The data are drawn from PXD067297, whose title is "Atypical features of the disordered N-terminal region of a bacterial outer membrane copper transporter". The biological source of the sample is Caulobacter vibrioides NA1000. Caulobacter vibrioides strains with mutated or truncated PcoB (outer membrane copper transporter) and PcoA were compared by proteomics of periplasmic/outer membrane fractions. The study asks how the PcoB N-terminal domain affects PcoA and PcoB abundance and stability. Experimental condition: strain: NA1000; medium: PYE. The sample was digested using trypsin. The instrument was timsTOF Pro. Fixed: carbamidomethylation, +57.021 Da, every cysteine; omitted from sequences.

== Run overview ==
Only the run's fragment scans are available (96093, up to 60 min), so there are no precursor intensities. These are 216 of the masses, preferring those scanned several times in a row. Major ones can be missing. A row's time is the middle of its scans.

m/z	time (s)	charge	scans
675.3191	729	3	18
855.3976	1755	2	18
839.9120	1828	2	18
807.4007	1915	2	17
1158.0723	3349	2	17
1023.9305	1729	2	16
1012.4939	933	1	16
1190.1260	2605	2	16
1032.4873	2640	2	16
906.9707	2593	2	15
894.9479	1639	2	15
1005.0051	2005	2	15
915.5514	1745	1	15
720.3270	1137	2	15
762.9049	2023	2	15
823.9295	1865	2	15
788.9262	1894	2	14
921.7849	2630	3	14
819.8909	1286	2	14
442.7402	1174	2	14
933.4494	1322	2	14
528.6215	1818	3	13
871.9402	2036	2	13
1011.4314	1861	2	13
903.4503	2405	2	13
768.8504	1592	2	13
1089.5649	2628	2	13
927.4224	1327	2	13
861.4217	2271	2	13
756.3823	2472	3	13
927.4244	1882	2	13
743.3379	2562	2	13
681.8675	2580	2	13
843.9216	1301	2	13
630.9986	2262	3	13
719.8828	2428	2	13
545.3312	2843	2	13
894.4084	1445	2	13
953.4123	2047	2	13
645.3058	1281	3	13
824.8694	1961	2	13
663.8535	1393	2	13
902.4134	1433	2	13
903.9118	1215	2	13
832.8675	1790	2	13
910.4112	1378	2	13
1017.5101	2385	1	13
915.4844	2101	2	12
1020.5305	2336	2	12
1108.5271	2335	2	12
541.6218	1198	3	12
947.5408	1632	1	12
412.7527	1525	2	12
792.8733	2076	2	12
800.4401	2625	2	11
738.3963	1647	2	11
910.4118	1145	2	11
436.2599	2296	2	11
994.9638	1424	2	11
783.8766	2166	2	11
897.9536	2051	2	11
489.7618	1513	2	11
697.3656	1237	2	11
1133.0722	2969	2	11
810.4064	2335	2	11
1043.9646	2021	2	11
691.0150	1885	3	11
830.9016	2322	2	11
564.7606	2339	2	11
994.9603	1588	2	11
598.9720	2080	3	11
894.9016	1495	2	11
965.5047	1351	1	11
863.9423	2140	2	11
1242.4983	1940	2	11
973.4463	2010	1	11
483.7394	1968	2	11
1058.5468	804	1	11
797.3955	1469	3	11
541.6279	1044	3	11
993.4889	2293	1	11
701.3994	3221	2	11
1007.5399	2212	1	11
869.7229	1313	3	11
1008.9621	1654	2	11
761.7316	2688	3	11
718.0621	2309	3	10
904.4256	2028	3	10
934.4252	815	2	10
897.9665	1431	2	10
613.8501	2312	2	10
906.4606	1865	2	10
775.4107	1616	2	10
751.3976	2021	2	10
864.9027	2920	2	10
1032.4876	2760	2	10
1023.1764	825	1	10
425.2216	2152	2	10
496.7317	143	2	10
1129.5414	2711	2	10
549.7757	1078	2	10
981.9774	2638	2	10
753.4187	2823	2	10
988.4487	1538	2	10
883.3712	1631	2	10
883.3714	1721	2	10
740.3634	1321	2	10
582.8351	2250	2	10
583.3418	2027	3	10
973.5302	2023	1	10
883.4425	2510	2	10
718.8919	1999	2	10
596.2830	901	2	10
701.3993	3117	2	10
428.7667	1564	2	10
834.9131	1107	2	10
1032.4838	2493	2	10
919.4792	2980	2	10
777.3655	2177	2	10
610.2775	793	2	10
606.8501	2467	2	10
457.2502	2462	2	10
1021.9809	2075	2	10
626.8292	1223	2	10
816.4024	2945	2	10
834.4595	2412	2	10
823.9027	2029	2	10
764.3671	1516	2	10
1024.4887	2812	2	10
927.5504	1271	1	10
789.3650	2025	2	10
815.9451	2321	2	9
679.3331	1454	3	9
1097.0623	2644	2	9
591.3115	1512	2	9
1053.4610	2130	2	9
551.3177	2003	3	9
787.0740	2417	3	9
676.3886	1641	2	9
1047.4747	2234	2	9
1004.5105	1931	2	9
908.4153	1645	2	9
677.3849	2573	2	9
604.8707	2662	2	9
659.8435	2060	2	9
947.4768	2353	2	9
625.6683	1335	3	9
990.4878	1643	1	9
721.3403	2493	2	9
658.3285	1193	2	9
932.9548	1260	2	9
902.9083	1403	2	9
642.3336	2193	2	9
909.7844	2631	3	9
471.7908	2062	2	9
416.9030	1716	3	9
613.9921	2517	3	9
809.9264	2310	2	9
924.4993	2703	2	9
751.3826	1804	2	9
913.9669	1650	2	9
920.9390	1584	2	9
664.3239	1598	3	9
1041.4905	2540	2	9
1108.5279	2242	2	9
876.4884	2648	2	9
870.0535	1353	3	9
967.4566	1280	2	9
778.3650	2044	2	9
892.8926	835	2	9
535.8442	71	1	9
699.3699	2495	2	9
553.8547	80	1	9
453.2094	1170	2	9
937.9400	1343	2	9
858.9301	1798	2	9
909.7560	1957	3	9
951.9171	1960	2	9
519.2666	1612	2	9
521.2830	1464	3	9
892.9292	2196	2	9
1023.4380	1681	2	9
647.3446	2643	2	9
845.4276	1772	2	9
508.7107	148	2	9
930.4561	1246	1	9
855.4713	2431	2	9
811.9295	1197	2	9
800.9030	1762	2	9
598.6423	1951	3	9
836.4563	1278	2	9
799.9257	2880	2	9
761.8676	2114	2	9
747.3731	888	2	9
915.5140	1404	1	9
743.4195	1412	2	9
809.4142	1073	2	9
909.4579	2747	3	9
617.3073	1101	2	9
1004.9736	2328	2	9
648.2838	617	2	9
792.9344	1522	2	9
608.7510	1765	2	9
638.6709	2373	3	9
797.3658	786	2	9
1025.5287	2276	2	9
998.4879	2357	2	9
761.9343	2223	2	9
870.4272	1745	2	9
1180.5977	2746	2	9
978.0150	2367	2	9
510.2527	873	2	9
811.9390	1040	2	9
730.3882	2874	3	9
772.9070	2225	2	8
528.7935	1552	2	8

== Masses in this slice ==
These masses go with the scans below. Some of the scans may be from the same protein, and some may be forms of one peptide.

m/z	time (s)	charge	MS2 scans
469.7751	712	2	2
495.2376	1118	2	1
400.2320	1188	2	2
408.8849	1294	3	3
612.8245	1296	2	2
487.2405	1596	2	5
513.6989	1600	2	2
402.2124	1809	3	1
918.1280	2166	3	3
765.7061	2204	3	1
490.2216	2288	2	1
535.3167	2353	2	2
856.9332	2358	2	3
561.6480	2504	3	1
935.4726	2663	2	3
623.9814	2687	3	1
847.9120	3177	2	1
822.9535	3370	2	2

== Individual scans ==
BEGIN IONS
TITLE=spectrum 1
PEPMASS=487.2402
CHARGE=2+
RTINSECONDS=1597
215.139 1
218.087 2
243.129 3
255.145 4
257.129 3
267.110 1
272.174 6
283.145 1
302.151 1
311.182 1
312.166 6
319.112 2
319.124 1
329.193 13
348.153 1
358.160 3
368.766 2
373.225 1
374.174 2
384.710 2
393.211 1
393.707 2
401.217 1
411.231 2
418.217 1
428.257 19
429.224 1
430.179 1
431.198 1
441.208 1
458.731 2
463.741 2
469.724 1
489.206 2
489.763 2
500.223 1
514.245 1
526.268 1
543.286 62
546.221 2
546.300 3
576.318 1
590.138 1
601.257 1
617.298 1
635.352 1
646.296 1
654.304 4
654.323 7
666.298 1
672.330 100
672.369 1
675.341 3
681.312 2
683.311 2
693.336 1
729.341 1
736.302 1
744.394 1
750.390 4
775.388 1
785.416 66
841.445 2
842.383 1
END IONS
Putative peptide: GMLEDVGPR
How sure: 99%
Annotated peaks:
255.145	y(2)-NH3
272.174	y(2)
302.151	b(3)
311.182	y(3)-H2O
312.166	y(3)-NH3
329.193	y(3)
358.160	int(LED)
374.174	int(MLE)
393.211	y(7)²⁺
411.231	y(4)-NH3
428.257	y(4)
431.198	b(4)
458.731	y(8)²⁺
526.268	y(5)-NH3
543.286	y(5)
546.221	b(5)
654.323	y(6)-H2O
672.330	y(6)
785.416	y(7)

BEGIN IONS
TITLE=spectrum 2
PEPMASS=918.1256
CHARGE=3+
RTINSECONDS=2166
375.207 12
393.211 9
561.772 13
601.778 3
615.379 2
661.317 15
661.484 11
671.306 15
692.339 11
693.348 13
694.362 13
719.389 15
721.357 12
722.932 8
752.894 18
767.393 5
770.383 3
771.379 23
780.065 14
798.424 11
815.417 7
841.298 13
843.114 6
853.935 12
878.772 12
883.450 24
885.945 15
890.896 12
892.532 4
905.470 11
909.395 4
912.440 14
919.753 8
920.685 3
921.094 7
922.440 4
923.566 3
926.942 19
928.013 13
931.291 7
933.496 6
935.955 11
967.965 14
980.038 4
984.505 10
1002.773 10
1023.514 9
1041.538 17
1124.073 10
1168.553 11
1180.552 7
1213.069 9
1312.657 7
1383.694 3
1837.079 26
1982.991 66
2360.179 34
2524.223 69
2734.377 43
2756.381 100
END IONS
Putative peptide: TKYDYVITTGGIGPTHDDITADSIAK
How sure: 90%
Annotated peaks:
375.207	b(3)-H2O
393.211	b(3)
671.306	b(5)
692.339	y(13)²⁺
770.383	b(6)
883.450	b(7)
912.440	parent-NH3³⁺
926.942	y(19)-NH3²⁺
933.496	y(9)
967.965	b(18)²⁺
984.505	b(8)
1041.538	y(21)²⁺
1168.553	y(11)-NH3
1312.657	b(12)
1383.694	y(13)
1982.991	y(20)
2360.179	y(23)

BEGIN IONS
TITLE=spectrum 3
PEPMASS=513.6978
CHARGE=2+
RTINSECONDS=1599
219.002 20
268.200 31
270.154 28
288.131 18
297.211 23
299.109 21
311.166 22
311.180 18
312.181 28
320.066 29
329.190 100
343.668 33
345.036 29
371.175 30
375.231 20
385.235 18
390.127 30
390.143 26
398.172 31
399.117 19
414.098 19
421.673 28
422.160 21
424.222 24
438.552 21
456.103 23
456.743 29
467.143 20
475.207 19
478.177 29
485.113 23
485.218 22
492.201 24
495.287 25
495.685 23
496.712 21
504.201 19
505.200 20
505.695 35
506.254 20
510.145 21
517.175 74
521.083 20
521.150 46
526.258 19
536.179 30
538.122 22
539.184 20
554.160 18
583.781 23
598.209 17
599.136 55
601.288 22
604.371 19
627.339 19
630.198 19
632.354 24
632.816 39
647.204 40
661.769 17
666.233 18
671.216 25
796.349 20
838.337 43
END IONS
Putative peptide: not identified

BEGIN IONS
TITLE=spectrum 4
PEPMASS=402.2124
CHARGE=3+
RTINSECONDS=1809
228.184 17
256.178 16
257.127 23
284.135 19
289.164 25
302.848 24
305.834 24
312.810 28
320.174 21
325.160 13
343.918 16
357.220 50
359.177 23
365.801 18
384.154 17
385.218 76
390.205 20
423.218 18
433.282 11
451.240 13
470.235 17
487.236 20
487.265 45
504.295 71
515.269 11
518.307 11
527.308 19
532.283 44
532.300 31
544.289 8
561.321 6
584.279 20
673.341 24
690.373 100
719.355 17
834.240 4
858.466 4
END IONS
Putative peptide: RVEFWPASGR
How sure: 99%
Annotated peaks:
228.184	a(2)
256.178	b(2)
357.220	a(3)
385.218	b(3)
390.205	y(4)
470.235	y(5)-NH3
487.265	y(5)
504.295	a(4)
515.269	b(4)-NH3
532.283	b(4)
673.341	y(6)

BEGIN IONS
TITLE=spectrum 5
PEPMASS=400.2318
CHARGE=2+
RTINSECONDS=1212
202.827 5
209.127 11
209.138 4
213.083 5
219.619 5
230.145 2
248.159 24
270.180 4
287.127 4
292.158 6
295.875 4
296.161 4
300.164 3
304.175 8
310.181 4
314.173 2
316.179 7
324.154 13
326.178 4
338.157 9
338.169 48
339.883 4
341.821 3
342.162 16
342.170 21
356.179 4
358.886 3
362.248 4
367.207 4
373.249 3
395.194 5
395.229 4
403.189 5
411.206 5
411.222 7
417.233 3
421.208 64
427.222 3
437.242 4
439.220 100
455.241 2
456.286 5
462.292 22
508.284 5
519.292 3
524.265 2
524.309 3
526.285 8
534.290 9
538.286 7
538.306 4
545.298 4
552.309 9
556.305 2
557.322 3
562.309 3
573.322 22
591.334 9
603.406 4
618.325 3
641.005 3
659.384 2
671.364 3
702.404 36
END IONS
Putative peptide: not identified

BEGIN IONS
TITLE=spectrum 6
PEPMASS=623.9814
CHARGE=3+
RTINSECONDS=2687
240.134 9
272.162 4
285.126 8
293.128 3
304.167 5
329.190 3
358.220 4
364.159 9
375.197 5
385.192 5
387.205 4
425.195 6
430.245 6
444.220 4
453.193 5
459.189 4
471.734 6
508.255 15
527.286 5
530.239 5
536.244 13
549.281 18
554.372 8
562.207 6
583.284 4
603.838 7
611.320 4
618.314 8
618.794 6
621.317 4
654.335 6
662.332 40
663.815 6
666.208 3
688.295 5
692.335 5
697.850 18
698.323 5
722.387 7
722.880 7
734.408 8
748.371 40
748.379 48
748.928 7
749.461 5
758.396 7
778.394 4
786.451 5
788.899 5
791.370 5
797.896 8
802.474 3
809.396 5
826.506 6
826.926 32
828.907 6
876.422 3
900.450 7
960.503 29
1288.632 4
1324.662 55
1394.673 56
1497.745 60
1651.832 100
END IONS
Putative peptide: AFGVTAPEHPEIMAMLR
How sure: 99%
Annotated peaks:
272.162	int(VTA)
304.167	int(FGV)
364.159	int(PEH)
375.197	b(4)
549.281	y(9)²⁺
618.314	parent-NH3³⁺
621.317	y(5)
662.332	y(11)²⁺
697.850	y(12)²⁺
734.408	y(6)
748.371	y(13)²⁺
788.899	y(14)-H2O²⁺
797.896	y(14)²⁺
960.503	y(8)
1394.673	y(12)
1651.832	y(15)

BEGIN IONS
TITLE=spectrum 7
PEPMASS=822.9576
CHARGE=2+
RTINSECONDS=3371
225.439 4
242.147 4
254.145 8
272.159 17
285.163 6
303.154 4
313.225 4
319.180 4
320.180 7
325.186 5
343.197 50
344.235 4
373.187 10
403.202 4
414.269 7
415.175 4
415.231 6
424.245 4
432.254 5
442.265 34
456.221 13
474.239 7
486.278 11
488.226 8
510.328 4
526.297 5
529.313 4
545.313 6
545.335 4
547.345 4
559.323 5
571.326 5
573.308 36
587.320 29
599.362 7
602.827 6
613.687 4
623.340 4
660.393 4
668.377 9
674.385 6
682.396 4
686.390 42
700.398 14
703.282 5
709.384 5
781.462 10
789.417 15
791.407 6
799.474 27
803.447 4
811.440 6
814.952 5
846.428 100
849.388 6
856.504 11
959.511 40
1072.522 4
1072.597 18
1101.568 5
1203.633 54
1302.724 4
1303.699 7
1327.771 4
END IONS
Putative peptide: VTAAVMIIGDEILSGR
How sure: 99%
Annotated peaks:
242.147	int(AAV)
254.145	b(3)-H2O
272.159	b(3)
325.186	b(4)-H2O
343.197	b(4)
373.187	int(AAVM)
414.269	a(5)
415.231	y(4)-NH3
432.254	y(4)
442.265	b(5)
545.313	a(6)
545.335	y(5)
573.308	b(6)
668.377	b(7)-H2O
674.385	y(6)
686.390	b(7)
781.462	b(8)-H2O
789.417	y(7)
799.474	b(8)
846.428	y(8)
856.504	b(9)
959.511	y(9)
1072.597	y(10)
1203.633	y(11)
1302.724	y(12)

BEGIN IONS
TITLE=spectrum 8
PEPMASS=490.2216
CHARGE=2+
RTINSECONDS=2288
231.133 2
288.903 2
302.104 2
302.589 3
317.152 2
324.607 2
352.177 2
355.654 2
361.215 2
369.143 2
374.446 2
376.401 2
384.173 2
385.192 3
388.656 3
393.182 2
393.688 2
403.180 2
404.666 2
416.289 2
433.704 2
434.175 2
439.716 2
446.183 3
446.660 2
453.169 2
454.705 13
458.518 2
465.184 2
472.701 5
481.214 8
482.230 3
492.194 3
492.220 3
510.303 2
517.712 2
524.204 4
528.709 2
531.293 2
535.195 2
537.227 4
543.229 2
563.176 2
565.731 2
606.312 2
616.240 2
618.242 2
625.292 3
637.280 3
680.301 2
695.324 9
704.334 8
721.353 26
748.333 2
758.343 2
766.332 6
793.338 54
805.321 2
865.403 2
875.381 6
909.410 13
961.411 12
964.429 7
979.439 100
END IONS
Putative peptide: NVELLADPA + a calcium ion in place of two protons (+37.947 Da) (site open)
How sure: 90%
Annotated peaks:
481.214	parent-H2O²⁺
524.204	y(5)
637.280	y(6)
748.333	y(7)-H2O
766.332	y(7)
793.338	b(7)
865.403	y(8)
979.439	parent

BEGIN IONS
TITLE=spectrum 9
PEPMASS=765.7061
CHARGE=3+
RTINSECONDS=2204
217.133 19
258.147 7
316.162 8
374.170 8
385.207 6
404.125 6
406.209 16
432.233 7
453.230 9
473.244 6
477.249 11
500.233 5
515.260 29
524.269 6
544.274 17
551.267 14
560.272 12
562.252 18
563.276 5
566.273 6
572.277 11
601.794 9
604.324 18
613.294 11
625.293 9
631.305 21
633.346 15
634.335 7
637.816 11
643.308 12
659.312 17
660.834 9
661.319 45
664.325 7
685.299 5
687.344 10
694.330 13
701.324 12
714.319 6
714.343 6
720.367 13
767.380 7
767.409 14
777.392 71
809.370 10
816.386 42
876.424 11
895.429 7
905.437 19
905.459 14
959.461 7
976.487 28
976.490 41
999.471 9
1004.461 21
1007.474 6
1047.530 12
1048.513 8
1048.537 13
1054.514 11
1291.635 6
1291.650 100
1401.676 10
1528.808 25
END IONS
Putative peptide: TSPEFVASGQPFAAQGSGVAMQK
How sure: 99%
Annotated peaks:
258.147	a(3)
374.170	int(PEF)
406.209	y(3)
453.230	y(9)²⁺
477.249	y(4)
515.260	y(11)-H2O²⁺
524.269	y(11)²⁺
544.274	int(PEFVA)
562.252	b(5)
633.346	y(6)
637.816	y(13)-NH3²⁺
643.308	b(6)-H2O
661.319	b(6)
714.343	b(7)-H2O
720.367	y(7)
777.392	y(8)
876.424	b(9)
905.459	y(9)
959.461	y(10)-NH3
976.487	y(10)
1004.461	b(10)
1047.530	y(11)
1048.537	y(11) isotope
1291.650	y(13)
1401.676	y(14)-H2O

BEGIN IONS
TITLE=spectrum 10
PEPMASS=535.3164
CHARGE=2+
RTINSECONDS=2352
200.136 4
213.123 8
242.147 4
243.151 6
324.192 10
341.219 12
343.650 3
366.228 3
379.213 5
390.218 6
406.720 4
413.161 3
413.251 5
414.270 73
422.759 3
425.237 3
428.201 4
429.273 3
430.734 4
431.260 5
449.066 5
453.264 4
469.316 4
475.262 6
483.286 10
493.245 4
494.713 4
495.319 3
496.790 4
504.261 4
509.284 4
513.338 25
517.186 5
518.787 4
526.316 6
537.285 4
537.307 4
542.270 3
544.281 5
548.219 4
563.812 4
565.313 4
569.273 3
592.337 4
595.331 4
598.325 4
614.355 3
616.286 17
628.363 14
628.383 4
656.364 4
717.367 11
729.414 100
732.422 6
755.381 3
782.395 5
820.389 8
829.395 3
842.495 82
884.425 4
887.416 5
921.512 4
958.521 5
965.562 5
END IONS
Putative peptide: NLITDVPGLK
How sure: 99%
Annotated peaks:
200.136	a(2)
324.192	b(3)-NH3
341.219	b(3)
414.270	y(4)
425.237	b(4)-NH3
513.338	y(5)
526.316	parent-H2O²⁺
628.363	y(6)
656.364	b(6)
729.414	y(7)
842.495	y(8)

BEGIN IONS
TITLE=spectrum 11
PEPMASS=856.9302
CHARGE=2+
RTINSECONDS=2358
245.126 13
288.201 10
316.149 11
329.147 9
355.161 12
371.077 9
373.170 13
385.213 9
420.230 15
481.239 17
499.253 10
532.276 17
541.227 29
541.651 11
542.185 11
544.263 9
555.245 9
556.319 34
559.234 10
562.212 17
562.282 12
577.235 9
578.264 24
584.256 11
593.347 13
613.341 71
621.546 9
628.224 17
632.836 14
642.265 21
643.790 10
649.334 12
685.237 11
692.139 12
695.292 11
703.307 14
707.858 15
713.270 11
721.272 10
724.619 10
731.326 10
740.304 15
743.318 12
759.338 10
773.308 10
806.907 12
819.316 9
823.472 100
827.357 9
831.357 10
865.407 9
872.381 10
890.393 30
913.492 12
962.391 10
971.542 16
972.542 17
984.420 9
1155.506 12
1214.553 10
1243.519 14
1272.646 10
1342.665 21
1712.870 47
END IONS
Putative peptide: AVEAAGEDFPLGPVGAGR
How sure: 90%
Annotated peaks:
329.147	int(EAAG)
481.239	b(6)-H2O
499.253	b(6)
556.319	y(6)
613.341	y(7)
743.318	b(8)
823.472	y(9)
872.381	b(9)-H2O
890.393	b(9)
1342.665	y(14)

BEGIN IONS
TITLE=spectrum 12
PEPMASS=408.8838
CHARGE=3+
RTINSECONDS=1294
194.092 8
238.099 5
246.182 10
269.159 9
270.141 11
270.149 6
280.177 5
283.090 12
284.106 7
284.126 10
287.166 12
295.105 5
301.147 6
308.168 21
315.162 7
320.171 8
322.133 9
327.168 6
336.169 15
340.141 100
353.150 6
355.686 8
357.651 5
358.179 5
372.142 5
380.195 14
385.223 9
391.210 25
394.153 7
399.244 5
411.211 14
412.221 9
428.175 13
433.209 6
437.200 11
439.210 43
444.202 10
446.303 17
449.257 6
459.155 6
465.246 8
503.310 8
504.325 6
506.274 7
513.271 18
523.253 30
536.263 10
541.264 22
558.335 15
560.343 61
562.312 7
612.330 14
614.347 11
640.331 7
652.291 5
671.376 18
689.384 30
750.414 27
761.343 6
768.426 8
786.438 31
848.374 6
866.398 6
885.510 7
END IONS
Putative peptide: MAHVPEGGSLVK
How sure: 99%
Annotated peaks:
246.182	y(2)
284.126	int(PEG)
322.133	b(3)-H2O
340.141	b(3)
428.175	int(PEGGS)
439.210	b(4)
446.303	y(4)
503.310	y(5)
536.263	b(5)
541.264	int(PEGGSL)
560.343	y(6)
671.376	y(7)-H2O
689.384	y(7)
761.343	b(8)-H2O
768.426	y(8)-H2O
786.438	y(8)
848.374	b(9)-H2O
866.398	b(9)
885.510	y(9)

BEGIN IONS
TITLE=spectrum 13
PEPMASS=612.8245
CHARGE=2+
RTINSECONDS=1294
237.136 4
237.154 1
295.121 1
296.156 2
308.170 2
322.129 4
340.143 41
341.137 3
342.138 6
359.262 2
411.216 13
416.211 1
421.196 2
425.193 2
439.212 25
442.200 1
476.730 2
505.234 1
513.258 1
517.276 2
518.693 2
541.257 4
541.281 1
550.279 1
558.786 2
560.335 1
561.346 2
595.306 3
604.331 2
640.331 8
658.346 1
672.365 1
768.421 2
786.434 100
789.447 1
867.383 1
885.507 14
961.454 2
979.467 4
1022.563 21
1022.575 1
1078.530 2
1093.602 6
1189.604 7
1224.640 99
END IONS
Same neutral mass as scan 12, in a different charge state and at about the same time. The peaks in common include scan 12's b(3), b(4), y(6), y(8) and y(9).
Putative peptide: MAHVPEGGSLVK
How sure: 99%
Annotated peaks:
237.136	int(HV)
308.170	int(AHV)
322.129	b(3)-H2O
340.143	b(3)
359.262	y(3)
411.216	a(4)
421.196	b(4)-H2O
439.212	b(4)
541.257	int(PEGGSL)
560.335	y(6)
672.365	y(7)-NH3
768.421	y(8)-H2O
786.434	y(8)
885.507	y(9)
961.454	b(10)-H2O
979.467	b(10)
1022.563	y(10)
1078.530	b(11)
1093.602	y(11)
1224.640	parent

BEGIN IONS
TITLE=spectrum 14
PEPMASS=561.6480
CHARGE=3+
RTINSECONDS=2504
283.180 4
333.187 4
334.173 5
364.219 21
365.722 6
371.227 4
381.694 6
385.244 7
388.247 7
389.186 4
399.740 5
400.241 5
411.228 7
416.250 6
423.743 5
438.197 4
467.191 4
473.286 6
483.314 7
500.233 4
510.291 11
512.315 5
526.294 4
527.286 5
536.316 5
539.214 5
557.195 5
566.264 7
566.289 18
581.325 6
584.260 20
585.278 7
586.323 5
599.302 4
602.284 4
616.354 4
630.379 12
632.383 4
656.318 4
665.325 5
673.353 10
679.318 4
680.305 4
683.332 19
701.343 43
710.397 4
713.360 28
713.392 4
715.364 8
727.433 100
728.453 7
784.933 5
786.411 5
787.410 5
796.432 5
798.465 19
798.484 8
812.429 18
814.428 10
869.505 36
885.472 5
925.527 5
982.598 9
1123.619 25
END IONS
Putative peptide: VTGTGEGVIAAPLEAVAK
How sure: 90%
Annotated peaks:
364.219	y(7)²⁺
371.227	y(4)-NH3
399.740	y(8)²⁺
400.241	y(8)²⁺ isotope
510.291	int(PLEAV)
581.325	int(PLEAVA)
584.260	b(7)-H2O
602.284	b(7)
630.379	y(6)
673.353	a(8)
683.332	b(8)-H2O
701.343	b(8)
710.397	y(7)-NH3
713.392	y(15)²⁺
727.433	y(7)
796.432	b(9)-H2O
798.465	y(8)
814.428	b(9)
869.505	y(9)
885.472	b(10)
982.598	y(10)

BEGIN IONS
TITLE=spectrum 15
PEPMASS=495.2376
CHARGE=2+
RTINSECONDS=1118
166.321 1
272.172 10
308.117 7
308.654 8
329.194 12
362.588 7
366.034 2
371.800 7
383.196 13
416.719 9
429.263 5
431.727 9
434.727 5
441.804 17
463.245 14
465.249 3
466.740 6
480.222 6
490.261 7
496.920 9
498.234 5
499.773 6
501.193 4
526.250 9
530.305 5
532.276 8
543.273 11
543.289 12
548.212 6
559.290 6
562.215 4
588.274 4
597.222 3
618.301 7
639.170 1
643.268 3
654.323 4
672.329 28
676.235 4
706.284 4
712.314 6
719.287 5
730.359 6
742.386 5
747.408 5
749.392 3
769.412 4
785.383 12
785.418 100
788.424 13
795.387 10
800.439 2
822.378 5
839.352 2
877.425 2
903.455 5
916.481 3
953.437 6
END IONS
Compared with scan 1, this peptide measures about 15.99 Da heavier. The peaks in common include that scan's y(2), y(3), y(5), y(6) and y(7). Moved by the same mass: scan 1's b(5) to 562.215.
Putative peptide: GM[Oxidation]LEDVGPR
How sure: 99%
Annotated peaks:
272.172	y(2)
329.194	y(3)
383.196	b(4)-CH4SO
543.289	y(5)
562.215	b(5)
654.323	y(6)-H2O
672.329	y(6)
785.418	y(7)

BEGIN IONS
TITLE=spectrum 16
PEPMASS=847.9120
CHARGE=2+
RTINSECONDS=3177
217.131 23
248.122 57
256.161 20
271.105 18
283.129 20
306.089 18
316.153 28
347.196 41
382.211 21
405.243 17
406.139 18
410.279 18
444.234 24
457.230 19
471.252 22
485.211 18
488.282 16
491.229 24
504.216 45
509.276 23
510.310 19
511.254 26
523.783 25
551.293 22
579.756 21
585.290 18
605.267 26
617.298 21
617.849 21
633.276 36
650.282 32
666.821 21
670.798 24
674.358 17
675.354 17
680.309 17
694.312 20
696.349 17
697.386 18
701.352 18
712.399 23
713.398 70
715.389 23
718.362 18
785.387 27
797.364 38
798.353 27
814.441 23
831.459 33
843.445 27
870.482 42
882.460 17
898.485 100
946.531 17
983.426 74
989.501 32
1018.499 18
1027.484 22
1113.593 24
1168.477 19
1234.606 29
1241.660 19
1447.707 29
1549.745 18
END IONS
Putative peptide: LAAISQQWFGMDVTQ
How sure: 90%
Annotated peaks:
248.122	y(2)
256.161	b(3)
347.196	y(3)
650.282	y(6)
712.399	b(7)
797.364	y(7)
870.482	a(8)
898.485	b(8)
983.426	y(8)
1447.707	b(13)

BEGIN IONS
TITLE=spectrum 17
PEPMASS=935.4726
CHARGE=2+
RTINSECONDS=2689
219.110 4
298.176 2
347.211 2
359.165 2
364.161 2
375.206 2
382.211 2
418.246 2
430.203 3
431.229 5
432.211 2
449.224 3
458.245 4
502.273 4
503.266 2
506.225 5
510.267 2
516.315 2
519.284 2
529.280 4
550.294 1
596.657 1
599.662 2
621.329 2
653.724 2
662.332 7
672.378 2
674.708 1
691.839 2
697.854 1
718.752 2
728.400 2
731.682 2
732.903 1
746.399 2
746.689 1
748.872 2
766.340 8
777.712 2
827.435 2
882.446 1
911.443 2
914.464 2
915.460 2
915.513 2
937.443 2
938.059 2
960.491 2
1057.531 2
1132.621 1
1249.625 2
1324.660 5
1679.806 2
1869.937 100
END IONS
The same neutral mass as scan 6, at another charge and at about the same time. Recurring here: scan 6's b(4), y(5), y(8), y(11)²⁺ and y(12)²⁺.
Putative peptide: AFGVTAPEHPEIMAMLR
How sure: 90%
Annotated peaks:
219.110	b(2)
347.211	a(4)
375.206	b(4)
458.245	b(5)-H2O
529.280	b(6)-H2O
621.329	y(5)
662.332	y(11)²⁺
697.854	y(12)²⁺
960.491	y(8)
1249.625	b(12)
1869.937	parent

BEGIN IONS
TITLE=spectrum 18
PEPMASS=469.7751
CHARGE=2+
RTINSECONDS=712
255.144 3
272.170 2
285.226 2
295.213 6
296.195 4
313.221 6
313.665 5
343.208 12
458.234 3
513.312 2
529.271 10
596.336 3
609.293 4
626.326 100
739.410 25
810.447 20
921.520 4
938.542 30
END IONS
Putative peptide: KALPADAPR
How sure: 90%
Annotated peaks:
255.144	y(2)-NH3
272.170	y(2)
285.226	a(3)
295.213	b(3)-H2O
296.195	b(3)-NH3
313.221	b(3)
313.665	y(6)²⁺
343.208	y(3)
458.234	y(4)
529.271	y(5)
596.336	b(6)
609.293	y(6)-NH3
626.326	y(6)
739.410	y(7)
810.447	y(8)
938.542	parent

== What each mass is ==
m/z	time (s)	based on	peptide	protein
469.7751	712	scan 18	KALPADAPR	rplC
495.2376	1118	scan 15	GM[Oxidation]LEDVGPR	Competence/damage-inducible protein CinA (A0A0H3CBF9)
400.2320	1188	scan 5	not assigned	-
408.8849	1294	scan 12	MAHVPEGGSLVK	Competence/damage-inducible protein CinA (A0A0H3CBF9)
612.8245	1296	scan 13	MAHVPEGGSLVK	Competence/damage-inducible protein CinA (A0A0H3CBF9)
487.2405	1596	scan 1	GMLEDVGPR	Competence/damage-inducible protein CinA (A0A0H3CBF9)
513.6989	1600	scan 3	not assigned	-
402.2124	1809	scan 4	RVEFWPASGR	cheD
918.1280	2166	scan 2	TKYDYVITTGGIGPTHDDITADSIAK	Competence/damage-inducible protein CinA (A0A0H3CBF9)
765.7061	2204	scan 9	TSPEFVASGQPFAAQGSGVAMQK	Cystine-binding protein (A0A0H3C890)
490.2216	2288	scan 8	NVELLADPA with a calcium ion in place of two protons (+37.947 Da); the site is not settled	Competence/damage-inducible protein CinA (A0A0H3CBF9)
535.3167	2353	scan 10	NLITDVPGLK	L-aminopeptidase/D-esterase dmpA (A0A0H3C8M9)
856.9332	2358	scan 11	AVEAAGEDFPLGPVGAGR	L-aminopeptidase/D-esterase dmpA (A0A0H3C8M9)
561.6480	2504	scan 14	VTGTGEGVIAAPLEAVAK	Competence/damage-inducible protein CinA (A0A0H3CBF9)
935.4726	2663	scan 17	AFGVTAPEHPEIMAMLR	Competence/damage-inducible protein CinA (A0A0H3CBF9)
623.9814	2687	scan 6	AFGVTAPEHPEIMAMLR	Competence/damage-inducible protein CinA (A0A0H3CBF9)
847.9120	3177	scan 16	LAAISQQWFGMDVTQ	Cystine-binding protein (A0A0H3C890)
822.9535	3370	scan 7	VTAAVMIIGDEILSGR	Competence/damage-inducible protein CinA (A0A0H3CBF9)

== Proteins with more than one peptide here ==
- Scans 1, 2, 6, 7, 8, 12, 13, 14, 15 and 17: 7 peptides of Competence/damage-inducible protein CinA (CCNA_02756, A0A0H3CBF9). These scans cover residues 5-20, 62-104, 117-128, 154-162, 176-193 and 244-252 of its 252 residues.
- Scans 9 and 16: 2 peptides of Cystine-binding protein (CCNA_01508, A0A0H3C890). These scans cover residues 204-226 and 247-261 of its 261 residues.
- Scans 10 and 11: 2 peptides of L-aminopeptidase/D-esterase dmpA (CCNA_02269, A0A0H3C8M9). These scans cover residues 8-17 and 138-155 of its 330 residues.